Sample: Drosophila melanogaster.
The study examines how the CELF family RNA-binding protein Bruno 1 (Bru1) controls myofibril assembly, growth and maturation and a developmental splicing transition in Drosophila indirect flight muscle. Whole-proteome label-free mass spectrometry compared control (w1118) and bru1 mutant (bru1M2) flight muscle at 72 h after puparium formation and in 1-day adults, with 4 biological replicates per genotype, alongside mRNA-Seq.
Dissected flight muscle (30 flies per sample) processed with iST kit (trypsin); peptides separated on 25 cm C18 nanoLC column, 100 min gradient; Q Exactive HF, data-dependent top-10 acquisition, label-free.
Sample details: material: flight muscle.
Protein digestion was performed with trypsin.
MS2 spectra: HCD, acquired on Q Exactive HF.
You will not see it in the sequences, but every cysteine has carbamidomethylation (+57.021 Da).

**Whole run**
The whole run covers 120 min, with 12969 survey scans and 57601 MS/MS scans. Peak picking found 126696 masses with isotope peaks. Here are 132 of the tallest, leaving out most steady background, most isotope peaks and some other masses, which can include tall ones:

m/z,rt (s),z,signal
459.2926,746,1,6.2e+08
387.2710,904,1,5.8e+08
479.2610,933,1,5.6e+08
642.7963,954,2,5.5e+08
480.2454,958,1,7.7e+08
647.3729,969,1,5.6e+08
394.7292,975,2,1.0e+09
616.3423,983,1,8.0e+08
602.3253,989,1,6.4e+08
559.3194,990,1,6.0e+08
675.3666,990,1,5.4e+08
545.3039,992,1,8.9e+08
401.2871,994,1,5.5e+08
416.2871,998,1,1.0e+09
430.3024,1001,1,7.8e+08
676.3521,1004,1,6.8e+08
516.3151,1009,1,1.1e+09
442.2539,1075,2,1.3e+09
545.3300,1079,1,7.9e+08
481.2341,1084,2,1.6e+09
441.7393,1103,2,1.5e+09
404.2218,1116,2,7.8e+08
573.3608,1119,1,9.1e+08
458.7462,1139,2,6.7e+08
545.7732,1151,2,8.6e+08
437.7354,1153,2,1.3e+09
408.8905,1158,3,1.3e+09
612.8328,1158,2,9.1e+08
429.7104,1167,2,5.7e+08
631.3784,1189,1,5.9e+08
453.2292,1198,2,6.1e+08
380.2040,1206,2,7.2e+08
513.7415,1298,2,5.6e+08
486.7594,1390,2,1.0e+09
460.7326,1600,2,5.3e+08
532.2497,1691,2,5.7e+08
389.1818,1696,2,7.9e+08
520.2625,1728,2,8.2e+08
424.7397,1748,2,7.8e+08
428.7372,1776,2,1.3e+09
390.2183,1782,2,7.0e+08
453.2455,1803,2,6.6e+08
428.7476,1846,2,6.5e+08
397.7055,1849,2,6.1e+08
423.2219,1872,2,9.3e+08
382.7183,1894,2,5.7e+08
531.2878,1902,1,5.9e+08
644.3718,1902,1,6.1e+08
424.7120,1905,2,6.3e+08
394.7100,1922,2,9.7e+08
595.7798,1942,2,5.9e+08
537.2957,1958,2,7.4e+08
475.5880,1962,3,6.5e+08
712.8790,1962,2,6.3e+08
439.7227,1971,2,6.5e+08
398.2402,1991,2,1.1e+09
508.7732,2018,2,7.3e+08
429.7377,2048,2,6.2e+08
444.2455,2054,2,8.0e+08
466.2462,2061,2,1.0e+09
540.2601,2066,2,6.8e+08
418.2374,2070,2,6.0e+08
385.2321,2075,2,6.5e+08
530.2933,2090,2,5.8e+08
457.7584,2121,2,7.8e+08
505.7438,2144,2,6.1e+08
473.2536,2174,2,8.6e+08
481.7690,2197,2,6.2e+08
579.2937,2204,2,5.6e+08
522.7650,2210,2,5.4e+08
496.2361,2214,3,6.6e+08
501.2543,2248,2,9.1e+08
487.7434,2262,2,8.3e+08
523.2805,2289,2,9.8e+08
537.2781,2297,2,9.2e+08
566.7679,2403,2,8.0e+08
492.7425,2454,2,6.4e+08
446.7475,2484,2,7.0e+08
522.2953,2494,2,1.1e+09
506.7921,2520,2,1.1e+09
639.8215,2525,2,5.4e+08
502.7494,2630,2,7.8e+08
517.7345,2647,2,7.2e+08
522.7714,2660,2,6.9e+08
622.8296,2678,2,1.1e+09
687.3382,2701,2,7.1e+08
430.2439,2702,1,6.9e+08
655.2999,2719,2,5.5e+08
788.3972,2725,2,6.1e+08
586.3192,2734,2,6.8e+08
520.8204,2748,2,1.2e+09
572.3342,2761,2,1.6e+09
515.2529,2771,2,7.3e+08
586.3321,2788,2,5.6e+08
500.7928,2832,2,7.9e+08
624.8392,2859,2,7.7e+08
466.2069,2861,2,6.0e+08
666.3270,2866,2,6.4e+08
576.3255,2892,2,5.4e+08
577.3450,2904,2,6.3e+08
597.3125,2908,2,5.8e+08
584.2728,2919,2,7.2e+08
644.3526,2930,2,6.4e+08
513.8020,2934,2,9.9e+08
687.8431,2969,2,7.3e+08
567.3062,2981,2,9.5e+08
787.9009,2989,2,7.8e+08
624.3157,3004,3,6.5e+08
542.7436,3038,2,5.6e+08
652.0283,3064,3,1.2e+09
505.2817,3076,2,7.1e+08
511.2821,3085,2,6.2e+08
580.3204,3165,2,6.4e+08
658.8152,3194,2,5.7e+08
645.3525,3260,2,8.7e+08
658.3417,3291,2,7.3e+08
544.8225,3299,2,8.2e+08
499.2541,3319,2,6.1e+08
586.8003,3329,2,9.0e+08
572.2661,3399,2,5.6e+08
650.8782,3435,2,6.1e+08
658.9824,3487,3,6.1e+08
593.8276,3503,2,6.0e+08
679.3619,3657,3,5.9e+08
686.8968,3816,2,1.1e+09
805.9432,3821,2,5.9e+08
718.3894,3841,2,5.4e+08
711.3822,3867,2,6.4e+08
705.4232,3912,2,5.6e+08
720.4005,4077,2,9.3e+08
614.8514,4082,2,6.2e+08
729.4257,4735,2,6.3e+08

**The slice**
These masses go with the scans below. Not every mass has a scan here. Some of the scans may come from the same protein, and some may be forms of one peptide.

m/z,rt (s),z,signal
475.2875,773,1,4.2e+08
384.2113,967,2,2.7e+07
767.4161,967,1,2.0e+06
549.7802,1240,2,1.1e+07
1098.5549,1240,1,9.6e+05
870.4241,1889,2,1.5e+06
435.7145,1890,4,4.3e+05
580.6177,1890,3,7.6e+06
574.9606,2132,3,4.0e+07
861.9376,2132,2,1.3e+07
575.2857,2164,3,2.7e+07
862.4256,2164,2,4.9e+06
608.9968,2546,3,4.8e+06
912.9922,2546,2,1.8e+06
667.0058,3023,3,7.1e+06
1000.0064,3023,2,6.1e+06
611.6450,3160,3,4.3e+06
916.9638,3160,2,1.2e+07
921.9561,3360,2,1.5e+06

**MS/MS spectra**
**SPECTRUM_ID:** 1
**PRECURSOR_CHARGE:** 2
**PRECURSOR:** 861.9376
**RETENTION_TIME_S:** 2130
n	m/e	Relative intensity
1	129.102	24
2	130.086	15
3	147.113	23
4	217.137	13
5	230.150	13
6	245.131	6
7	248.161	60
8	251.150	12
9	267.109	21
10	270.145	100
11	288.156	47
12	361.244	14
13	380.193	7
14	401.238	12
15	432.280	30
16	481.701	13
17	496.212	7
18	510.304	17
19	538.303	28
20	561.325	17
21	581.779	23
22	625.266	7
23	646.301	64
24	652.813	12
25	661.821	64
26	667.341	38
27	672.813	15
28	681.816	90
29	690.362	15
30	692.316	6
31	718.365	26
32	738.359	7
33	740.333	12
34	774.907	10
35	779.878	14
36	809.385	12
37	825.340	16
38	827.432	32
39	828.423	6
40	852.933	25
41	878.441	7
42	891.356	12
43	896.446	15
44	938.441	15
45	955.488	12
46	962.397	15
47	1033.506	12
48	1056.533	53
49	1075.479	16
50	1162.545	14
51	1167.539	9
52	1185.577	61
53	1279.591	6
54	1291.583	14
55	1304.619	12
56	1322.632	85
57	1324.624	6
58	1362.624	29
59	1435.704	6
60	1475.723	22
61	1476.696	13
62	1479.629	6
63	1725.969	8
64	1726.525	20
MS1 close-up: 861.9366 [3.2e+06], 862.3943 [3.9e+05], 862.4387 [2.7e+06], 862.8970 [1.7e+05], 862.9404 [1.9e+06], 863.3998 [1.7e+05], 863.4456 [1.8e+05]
Assigned peaks:
ion	m/z
y1+	147.113
y2+	248.161
y3+	361.244
y4+	432.280
y5+	561.325
y6+	690.362
y7+	827.432
y8+	955.488
y9+	1056.533
y10+	1185.577
y11+	1322.632
y11++	661.821
y12+	1435.704
y12++	718.365
y13++	774.907
b3+	288.156
b4+	401.238
b5+	538.303
b6+	667.341
b8+	896.446
b9+	1033.506
b10+	1162.545
b10++	581.779
b11+	1291.583
b11++	646.301
b12+	1362.624
b12++	681.816
b13+	1475.723
b13++	738.359
y1-H2O+	129.102
y1-NH3+	130.086
y2-H2O+	230.150
y11-H2O+	1304.619
y11-H2O++	652.813
b3-H2O+	270.145
b8-H2O+	878.441
b12-H2O++	672.813
b14-H2O++	779.878
a5+	510.304
prec-H2O++	852.933
int. IH	251.150
int. HE	267.109
int. IHE	380.193
int. HETQ	496.212
Proposed peptide: SSIIHETQHEEALTK
Probability: 0.99
Source protein: Titin (sls, Q9I7U4)

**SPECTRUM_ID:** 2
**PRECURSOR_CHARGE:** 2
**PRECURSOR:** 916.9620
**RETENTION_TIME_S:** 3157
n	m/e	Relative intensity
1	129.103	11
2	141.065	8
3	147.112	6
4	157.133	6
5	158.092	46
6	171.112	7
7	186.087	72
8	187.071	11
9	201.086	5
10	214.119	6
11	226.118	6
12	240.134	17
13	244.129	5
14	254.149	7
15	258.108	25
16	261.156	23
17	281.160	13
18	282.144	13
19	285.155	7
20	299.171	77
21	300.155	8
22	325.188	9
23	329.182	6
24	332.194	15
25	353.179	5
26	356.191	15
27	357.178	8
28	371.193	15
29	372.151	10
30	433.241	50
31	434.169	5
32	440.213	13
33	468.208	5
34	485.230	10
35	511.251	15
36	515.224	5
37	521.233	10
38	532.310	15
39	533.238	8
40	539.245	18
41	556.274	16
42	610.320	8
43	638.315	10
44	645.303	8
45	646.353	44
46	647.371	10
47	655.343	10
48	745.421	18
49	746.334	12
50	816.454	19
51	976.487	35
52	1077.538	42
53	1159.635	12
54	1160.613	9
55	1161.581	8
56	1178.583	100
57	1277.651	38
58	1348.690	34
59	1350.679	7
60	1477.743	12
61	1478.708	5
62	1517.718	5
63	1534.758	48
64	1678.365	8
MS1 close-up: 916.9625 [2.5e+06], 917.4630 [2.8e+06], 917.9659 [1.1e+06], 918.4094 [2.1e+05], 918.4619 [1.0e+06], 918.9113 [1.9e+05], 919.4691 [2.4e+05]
Assigned peaks:
ion	m/z
y1+	147.112
y2+	261.156
y3+	332.194
y4+	433.241
y5+	532.310
y6+	646.353
y7+	745.421
y8+	816.454
y9+	976.487
y10+	1077.538
y11+	1178.583
y12+	1277.651
y13+	1348.690
y14+	1477.743
y15+	1534.758
b2+	186.087
b3+	299.171
b4+	356.191
b5+	485.230
b6+	556.274
b7+	655.343
y1-H2O+	129.103
y2-NH3+	244.129
y15-NH3+	1517.718
b3-H2O+	281.160
b3-NH3+	282.144
b5-NH3+	468.208
b6-NH3+	539.245
b7-NH3+	638.315
a2+	158.092
int. IG	171.112
int. GE	187.071
int. EA	201.086
int. VN	214.119
int. GEA	258.108
int. AVN	285.155
int. IGE	300.155
int. GEAV	357.178
int. AIGE	371.193
int. TTCA	434.169
Proposed peptide: NAIGEAVTTCAVNVTANK
Probability: 0.99
Source protein: Titin (sls, Q9I7U4)

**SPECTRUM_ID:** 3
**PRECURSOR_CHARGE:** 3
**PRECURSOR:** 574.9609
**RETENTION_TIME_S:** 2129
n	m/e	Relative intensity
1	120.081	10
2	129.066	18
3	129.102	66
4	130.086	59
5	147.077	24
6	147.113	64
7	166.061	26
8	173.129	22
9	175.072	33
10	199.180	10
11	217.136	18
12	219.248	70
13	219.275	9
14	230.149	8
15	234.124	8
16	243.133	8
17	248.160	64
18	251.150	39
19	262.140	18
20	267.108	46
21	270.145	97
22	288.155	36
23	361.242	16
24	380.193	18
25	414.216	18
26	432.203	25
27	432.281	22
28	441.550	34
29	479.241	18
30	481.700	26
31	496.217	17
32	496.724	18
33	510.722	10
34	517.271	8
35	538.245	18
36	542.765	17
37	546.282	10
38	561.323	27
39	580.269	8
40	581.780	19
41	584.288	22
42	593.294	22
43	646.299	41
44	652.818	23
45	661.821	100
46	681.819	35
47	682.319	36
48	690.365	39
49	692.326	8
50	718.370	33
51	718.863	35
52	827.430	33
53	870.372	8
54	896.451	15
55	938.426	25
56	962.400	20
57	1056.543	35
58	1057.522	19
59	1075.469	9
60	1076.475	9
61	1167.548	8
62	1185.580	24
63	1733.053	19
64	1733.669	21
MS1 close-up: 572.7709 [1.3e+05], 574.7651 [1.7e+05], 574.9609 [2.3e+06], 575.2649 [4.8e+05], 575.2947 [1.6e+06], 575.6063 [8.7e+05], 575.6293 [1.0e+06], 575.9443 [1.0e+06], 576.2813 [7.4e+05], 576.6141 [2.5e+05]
The same neutral mass as scan 1, in a different charge state and at about the same time. Shared peaks include scan 1's y4+, y5+, y6+, y7+, y9+, y10+, y11++ and y12++.
Assigned peaks:
ion	m/z
y1+	147.113
y2+	248.160
y3+	361.242
y4+	432.281
y5+	561.323
y6+	690.365
y7+	827.430
y7++	414.216
y9+	1056.543
y10+	1185.580
y10++	593.294
y11++	661.821
y12++	718.370
y12+++	479.241
b2+	175.072
b3+	288.155
b8+	896.451
b10++	581.780
b11++	646.299
b12++	681.819
y1-H2O+	129.102
y1-NH3+	130.086
y2-H2O+	230.149
y10-H2O+	1167.548
y10-H2O++	584.288
y11-H2O++	652.818
b3-H2O+	270.145
a2+	147.077
int. IH	251.150
int. HE	267.108
int. IHE	380.193
int. HETQ	496.217
b12++ M+1	682.319
Proposed peptide: SSIIHETQHEEALTK
Probability: 0.99
Source protein: Titin (sls, Q9I7U4)

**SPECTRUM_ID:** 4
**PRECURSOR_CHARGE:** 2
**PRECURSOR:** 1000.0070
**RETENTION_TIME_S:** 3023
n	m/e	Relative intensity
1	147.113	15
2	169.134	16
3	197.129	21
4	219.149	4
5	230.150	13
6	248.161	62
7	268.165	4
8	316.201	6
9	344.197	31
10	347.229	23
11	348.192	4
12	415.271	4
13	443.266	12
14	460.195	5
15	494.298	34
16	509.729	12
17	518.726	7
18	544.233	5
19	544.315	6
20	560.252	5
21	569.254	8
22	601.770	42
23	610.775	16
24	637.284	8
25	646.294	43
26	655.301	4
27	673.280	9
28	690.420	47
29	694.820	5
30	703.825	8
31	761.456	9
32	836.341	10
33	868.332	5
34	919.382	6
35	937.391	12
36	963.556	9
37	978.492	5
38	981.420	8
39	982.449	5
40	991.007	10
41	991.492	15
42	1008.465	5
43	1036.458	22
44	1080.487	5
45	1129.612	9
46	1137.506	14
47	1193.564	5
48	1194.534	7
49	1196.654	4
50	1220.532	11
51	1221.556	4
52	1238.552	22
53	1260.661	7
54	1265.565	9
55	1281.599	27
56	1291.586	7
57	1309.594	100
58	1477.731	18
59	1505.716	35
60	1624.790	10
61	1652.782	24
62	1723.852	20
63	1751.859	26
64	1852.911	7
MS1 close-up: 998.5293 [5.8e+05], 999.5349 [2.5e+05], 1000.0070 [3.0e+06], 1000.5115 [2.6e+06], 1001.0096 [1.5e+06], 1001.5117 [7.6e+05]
Assigned peaks:
ion	m/z
y1+	147.113
y2+	248.161
y3+	347.229
y4+	494.298
y6+	690.420
y7+	761.456
y9+	963.556
b4+	544.233
b5+	673.280
b6+	836.341
b7+	937.391
b8+	1036.458
b9+	1137.506
b9++	569.254
b10+	1238.552
b11+	1309.594
b11++	655.301
b12++	703.825
b13+	1505.716
b14+	1652.782
b15+	1751.859
b16+	1852.911
y2-H2O+	230.150
b7-H2O+	919.382
b8-H2O++	509.729
b9-H2O++	560.252
b10-H2O+	1220.532
b10-H2O++	610.775
b11-H2O+	1291.586
b11-H2O++	646.294
b12-H2O++	694.820
a8+	1008.465
a11+	1281.599
a14+	1624.790
a15+	1723.852
prec-H2O++	991.007
prec-NH3++	991.492
int. PV-CO	169.134
int. PV	197.129
int. APV	268.165
int. PVF	344.197
int. FVT	348.192
int. PVFV	443.266
int. PVFVT	544.315
Proposed peptide: REEEEYTVTTAPVFVTK
Probability: 0.99
Source protein: Titin (sls, Q9I7U4)

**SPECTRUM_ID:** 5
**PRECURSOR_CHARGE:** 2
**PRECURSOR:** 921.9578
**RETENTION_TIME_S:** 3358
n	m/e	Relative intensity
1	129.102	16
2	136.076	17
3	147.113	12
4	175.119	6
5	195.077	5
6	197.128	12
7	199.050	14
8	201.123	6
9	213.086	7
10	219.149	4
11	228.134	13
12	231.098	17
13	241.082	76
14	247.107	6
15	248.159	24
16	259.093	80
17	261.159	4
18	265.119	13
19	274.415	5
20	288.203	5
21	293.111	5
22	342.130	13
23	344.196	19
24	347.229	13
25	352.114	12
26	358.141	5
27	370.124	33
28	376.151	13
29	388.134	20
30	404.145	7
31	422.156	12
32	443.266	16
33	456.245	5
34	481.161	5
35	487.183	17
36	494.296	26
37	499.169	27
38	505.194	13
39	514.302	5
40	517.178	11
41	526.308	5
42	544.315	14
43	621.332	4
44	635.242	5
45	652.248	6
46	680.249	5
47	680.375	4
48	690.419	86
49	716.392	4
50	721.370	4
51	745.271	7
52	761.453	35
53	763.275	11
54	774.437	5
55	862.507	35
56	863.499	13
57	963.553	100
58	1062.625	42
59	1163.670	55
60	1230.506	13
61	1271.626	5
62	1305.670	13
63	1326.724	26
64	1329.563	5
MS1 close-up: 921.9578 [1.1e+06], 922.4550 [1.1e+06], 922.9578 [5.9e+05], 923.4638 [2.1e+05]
Relative to scan 4, the neutral mass is about 156.10 Da lighter. Recurring here: scan 4's y1+, y2+, y3+, y4+, y6+, y7+ and y9+. Moved by the same mass: that scan's b4+ to 388.134 (b3+ here), b5+ to 517.178 (b4+ here), b6+ to 680.249 (b5+ here).
Assigned peaks:
ion	m/z
y1+	147.113
y2+	248.159
y3+	347.229
y4+	494.296
y6+	690.419
y7+	761.453
y8+	862.507
y9+	963.553
y10+	1062.625
y11+	1163.670
y12+	1326.724
b2+	259.093
b3+	388.134
b4+	517.178
b5+	680.249
y1-H2O+	129.102
b2-H2O+	241.082
b3-H2O+	370.124
b4-H2O+	499.169
b6-H2O+	763.275
a2+	231.098
a5+	652.248
int. PV	197.128
int. TV	201.123
int. YT-H2O	247.107
int. YT	265.119
int. EY	293.111
int. PVF	344.196
int. EEY-H2O	404.145
int. EEY	422.156
int. PVFV	443.266
int. PVFVT	544.315
imm(Y)	136.076
Proposed peptide: EEEEYTVTTAPVFVTK
Probability: 0.99
Source protein: Titin (sls, Q9I7U4)

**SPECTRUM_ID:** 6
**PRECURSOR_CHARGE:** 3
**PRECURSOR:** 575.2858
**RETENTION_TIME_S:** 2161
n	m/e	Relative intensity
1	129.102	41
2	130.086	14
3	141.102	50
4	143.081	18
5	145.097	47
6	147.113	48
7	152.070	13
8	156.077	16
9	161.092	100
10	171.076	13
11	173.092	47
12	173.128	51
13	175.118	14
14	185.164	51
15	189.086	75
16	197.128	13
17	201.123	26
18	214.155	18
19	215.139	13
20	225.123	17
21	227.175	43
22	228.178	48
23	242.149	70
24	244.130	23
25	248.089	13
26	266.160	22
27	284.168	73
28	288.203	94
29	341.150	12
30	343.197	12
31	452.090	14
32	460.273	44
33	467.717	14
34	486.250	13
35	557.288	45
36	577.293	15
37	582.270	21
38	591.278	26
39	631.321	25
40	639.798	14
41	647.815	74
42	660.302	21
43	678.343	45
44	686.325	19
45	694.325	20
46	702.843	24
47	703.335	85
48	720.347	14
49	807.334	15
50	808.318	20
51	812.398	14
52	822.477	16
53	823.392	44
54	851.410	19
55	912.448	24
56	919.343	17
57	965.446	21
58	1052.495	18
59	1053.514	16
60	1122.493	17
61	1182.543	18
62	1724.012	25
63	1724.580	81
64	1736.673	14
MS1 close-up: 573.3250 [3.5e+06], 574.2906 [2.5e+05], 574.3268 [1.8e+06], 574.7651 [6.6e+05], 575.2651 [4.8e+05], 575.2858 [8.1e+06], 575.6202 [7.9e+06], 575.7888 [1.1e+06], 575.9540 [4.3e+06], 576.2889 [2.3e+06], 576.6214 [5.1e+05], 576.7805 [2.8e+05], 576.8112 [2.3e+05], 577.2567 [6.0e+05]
Assigned peaks:
ion	m/z
y1+	147.113
y2+	284.168
y4+	486.250
y5+	557.288
y6+	686.325
y7+	823.392
y9+	1052.495
y10++	591.278
y11++	647.815
b2+	189.086
y1-H2O+	129.102
y1-NH3+	130.086
y2-H2O+	266.160
y8-NH3++	467.717
y10-H2O++	582.270
y12-H2O++	702.843
y12-NH3++	703.335
b2-H2O+	171.076
a2+	161.092
Proposed peptide: TSIQLETQHEAAMHK
Probability: 0.99
Source protein: Titin (sls, Q9I7U4)

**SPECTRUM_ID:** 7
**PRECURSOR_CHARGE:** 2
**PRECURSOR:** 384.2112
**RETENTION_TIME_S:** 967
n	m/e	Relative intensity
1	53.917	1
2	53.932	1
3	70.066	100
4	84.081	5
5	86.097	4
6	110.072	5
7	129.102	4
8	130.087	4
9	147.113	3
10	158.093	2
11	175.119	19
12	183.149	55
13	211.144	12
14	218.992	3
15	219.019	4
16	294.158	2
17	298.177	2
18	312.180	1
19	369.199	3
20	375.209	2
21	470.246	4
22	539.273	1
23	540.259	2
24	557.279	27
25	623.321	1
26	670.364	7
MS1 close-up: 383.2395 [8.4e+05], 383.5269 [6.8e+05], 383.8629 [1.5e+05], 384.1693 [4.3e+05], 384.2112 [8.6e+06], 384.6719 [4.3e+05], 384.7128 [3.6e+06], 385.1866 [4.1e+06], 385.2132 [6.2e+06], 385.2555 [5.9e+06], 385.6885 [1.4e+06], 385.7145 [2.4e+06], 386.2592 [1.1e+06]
Assigned peaks:
ion	m/z
y1+	175.119
y2+	312.180
y3+	369.199
y4+	470.246
y5+	557.279
y6+	670.364
b2+	211.144
b3+	298.177
y1-NH3+	158.093
y5-H2O+	539.273
a2+	183.149
prec-H2O++	375.209
imm(P)	70.066
imm(L/I)	86.097
imm(H)	110.072
Proposed peptide: PLSTGHR
Probability: 0.99
Source protein: Titin (sls, Q9I7U4)

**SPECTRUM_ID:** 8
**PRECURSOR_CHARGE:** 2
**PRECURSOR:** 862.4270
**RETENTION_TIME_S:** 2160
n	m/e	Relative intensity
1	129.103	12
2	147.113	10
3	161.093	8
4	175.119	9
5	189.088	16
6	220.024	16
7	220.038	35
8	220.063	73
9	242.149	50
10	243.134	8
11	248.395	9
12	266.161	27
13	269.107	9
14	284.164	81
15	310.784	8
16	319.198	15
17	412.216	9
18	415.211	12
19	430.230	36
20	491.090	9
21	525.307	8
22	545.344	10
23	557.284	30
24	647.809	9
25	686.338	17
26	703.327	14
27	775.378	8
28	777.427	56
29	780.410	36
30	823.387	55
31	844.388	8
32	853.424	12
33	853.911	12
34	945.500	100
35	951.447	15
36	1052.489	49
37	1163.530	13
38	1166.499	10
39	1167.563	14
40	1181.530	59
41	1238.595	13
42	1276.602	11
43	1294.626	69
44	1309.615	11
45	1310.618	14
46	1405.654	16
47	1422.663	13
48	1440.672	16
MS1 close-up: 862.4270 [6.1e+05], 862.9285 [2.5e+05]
Same neutral mass as scan 6, at another charge and at about the same time. Shared peaks include that scan's b2+, y1+, y5+, y6+, y7+, y9+ and y11++.
Assigned peaks:
ion	m/z
y1+	147.113
y3+	415.211
y5+	557.284
y6+	686.338
y7+	823.387
y8+	951.447
y9+	1052.489
y10+	1181.530
y11+	1294.626
y11++	647.809
y12+	1422.663
b2+	189.088
b4+	430.230
b10+	1167.563
b11+	1238.595
b12+	1309.615
b13+	1440.672
y1-H2O+	129.103
y2-H2O+	266.161
y10-H2O+	1163.530
y11-H2O+	1276.602
y12-NH3+	1405.654
y12-NH3++	703.327
b3-H2O+	284.164
b4-H2O+	412.216
b5-H2O+	525.307
a2+	161.093
prec-H2O++	853.424
prec-NH3++	853.911
int. IQ	242.149
int. LE	243.134
int. MH	269.107
b12+ M+1	1310.618
Proposed peptide: TSIQLETQHEAAMHK
Probability: 0.99
Source protein: Titin (sls, Q9I7U4)

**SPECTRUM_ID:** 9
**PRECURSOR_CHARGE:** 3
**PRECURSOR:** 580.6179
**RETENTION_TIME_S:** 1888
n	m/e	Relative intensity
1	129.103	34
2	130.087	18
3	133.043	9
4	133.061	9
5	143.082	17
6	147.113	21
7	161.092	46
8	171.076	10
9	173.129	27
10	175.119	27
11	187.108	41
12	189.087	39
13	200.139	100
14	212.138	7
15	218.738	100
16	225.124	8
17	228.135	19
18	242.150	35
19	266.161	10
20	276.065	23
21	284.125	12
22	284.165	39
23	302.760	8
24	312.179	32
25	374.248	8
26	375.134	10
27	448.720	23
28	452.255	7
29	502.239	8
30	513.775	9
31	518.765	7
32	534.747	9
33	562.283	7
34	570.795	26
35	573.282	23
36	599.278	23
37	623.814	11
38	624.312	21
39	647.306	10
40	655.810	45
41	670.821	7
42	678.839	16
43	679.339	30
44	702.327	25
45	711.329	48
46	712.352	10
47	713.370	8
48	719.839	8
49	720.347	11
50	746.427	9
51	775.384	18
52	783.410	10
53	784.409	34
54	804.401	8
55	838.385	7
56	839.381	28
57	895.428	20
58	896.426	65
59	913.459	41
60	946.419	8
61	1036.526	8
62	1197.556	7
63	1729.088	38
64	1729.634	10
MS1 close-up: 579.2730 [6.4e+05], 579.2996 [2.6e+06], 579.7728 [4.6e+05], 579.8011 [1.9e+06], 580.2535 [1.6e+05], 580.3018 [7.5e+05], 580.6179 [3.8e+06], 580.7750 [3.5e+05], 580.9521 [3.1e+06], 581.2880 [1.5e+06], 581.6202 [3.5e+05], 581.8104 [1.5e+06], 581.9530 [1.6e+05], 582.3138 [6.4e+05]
Relative to scan 8, this peptide measures about 15.99 Da heavier. The peaks in common include that scan's b2+ and y1+. Shifted by that mass, divided by the ion's charge: that scan's y5+ to 573.282, y6+ to 702.327, y7+ to 839.381, y11++ to 655.810.
Assigned peaks:
ion	m/z
y1+	147.113
y4+	502.239
y5+	573.282
y6+	702.327
y7+	839.381
y9++	534.747
y11++	655.810
y12++	719.839
b2+	189.087
y1-H2O+	129.103
y1-NH3+	130.087
y2-H2O+	266.161
y7-CH4SO+	775.384
y11-CH4SO++	623.814
y12-NH3++	711.329
b2-H2O+	171.076
a2+	161.092
y12++ M+1	720.347
Proposed peptide: TSIQLETQHEAAM(+15.99)HK
Probability: 0.99
Source protein: Titin (sls, Q9I7U4)

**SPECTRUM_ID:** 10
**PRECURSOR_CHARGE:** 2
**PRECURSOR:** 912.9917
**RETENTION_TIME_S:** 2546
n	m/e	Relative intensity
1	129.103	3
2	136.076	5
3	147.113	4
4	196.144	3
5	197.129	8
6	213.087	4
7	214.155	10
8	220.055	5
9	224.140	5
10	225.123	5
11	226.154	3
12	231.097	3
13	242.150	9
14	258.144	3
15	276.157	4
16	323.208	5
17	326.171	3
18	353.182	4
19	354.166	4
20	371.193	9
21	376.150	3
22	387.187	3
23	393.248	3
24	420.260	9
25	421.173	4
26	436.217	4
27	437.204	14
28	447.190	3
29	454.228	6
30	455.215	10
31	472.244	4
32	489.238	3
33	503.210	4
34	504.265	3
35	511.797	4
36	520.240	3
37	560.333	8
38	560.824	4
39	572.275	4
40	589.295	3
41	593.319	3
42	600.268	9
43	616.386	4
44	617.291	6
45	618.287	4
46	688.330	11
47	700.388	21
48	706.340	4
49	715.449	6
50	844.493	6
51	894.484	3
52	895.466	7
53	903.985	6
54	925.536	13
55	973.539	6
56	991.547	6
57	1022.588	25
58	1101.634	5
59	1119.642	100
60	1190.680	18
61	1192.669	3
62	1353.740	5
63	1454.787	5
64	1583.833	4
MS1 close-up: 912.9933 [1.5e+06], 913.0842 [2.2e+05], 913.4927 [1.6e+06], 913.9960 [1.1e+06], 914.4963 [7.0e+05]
Assigned peaks:
ion	m/z
y1+	147.113
y2+	276.157
y4+	504.265
y6+	700.388
y8+	925.536
y9+	1022.588
y9++	511.797
y10+	1119.642
y11+	1190.680
y12+	1353.740
y13+	1454.787
y14+	1583.833
b2+	242.150
b3+	371.193
b4+	472.244
b6+	706.340
y1-H2O+	129.103
y2-H2O+	258.144
y3-H2O+	387.187
y10-H2O+	1101.634
b2-H2O+	224.140
b2-NH3+	225.123
b3-H2O+	353.182
b3-NH3+	354.166
b4-H2O+	454.228
b4-NH3+	455.215
b5-H2O+	617.291
b6-H2O+	688.330
a2+	214.155
prec-H2O++	903.985
int. PV	197.129
int. ET-H2O	213.087
int. PK	226.154
int. ET	231.097
int. PPK	323.208
int. PPPK	420.260
int. PPPKPV	616.386
imm(Y)	136.076
Proposed peptide: QLETYAPPPKPVVEEK
Probability: 0.99
Source protein: Titin (sls, Q9I7U4)

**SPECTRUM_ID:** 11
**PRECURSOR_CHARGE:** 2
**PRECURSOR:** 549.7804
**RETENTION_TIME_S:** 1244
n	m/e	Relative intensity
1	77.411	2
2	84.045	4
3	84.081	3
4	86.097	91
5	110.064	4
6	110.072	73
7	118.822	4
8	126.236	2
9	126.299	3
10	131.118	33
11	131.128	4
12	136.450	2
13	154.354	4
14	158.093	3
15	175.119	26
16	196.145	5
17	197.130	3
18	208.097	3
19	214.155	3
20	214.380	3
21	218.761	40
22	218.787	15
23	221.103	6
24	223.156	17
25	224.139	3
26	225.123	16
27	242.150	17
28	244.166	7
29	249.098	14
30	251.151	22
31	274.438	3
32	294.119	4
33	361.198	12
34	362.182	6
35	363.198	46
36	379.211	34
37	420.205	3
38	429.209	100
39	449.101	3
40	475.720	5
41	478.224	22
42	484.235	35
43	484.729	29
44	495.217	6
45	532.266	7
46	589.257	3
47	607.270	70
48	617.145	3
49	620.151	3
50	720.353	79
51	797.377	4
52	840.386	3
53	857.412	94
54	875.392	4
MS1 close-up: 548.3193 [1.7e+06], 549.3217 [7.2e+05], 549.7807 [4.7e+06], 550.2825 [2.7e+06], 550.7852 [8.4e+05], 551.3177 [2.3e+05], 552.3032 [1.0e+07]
Assigned peaks:
ion	m/z
y1+	175.119
y3+	363.198
y4+	478.224
y5+	607.270
y6+	720.353
y7+	857.412
y7++	429.209
b2+	242.150
b3+	379.211
y1-NH3+	158.093
y5-H2O+	589.257
y7-NH3+	840.386
y7-H2O++	420.205
y8-H2O++	484.235
y8-NH3++	484.729
b2-H2O+	224.139
b2-NH3+	225.123
b3-H2O+	361.198
b3-NH3+	362.182
a2+	214.155
int. HL-CO	223.156
int. HL	251.151
int. HLED	495.217
imm(E-H2O)	84.045
imm(L/I)	86.097
imm(H)	110.072
Proposed peptide: IQHLEDTSR
Probability: 0.99
Source protein: Titin (sls, Q9I7U4)

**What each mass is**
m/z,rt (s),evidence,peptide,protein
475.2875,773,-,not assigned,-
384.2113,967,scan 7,PLSTGHR,sls
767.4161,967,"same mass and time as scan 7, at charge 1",PLSTGHR,sls
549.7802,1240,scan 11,IQHLEDTSR,sls
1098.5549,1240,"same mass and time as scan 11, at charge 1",IQHLEDTSR,sls
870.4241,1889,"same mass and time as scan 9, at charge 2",TSIQLETQHEAAM(+15.99)HK,sls
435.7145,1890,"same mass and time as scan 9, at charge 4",TSIQLETQHEAAM(+15.99)HK,sls
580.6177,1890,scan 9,TSIQLETQHEAAM(+15.99)HK,sls
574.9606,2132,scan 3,SSIIHETQHEEALTK,sls
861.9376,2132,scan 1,SSIIHETQHEEALTK,sls
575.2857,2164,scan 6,TSIQLETQHEAAMHK,sls
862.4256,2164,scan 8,TSIQLETQHEAAMHK,sls
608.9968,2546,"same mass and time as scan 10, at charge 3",QLETYAPPPKPVVEEK,sls
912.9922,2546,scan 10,QLETYAPPPKPVVEEK,sls
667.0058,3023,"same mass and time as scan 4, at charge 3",REEEEYTVTTAPVFVTK,sls
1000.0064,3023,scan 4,REEEEYTVTTAPVFVTK,sls
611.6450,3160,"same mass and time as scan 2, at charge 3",NAIGEAVTTCAVNVTANK,sls
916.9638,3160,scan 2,NAIGEAVTTCAVNVTANK,sls
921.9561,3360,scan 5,EEEEYTVTTAPVFVTK,sls

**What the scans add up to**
- Scans 1, 2, 3, 4, 5, 6, 7, 8, 9, 10 and 11: 8 peptides of Titin (sls, Q9I7U4). These scans cover residues 1786-1800, 1813-1829, 1866-1872, 1920-1943, 2036-2053 and 2070-2085 of its 18141 residues.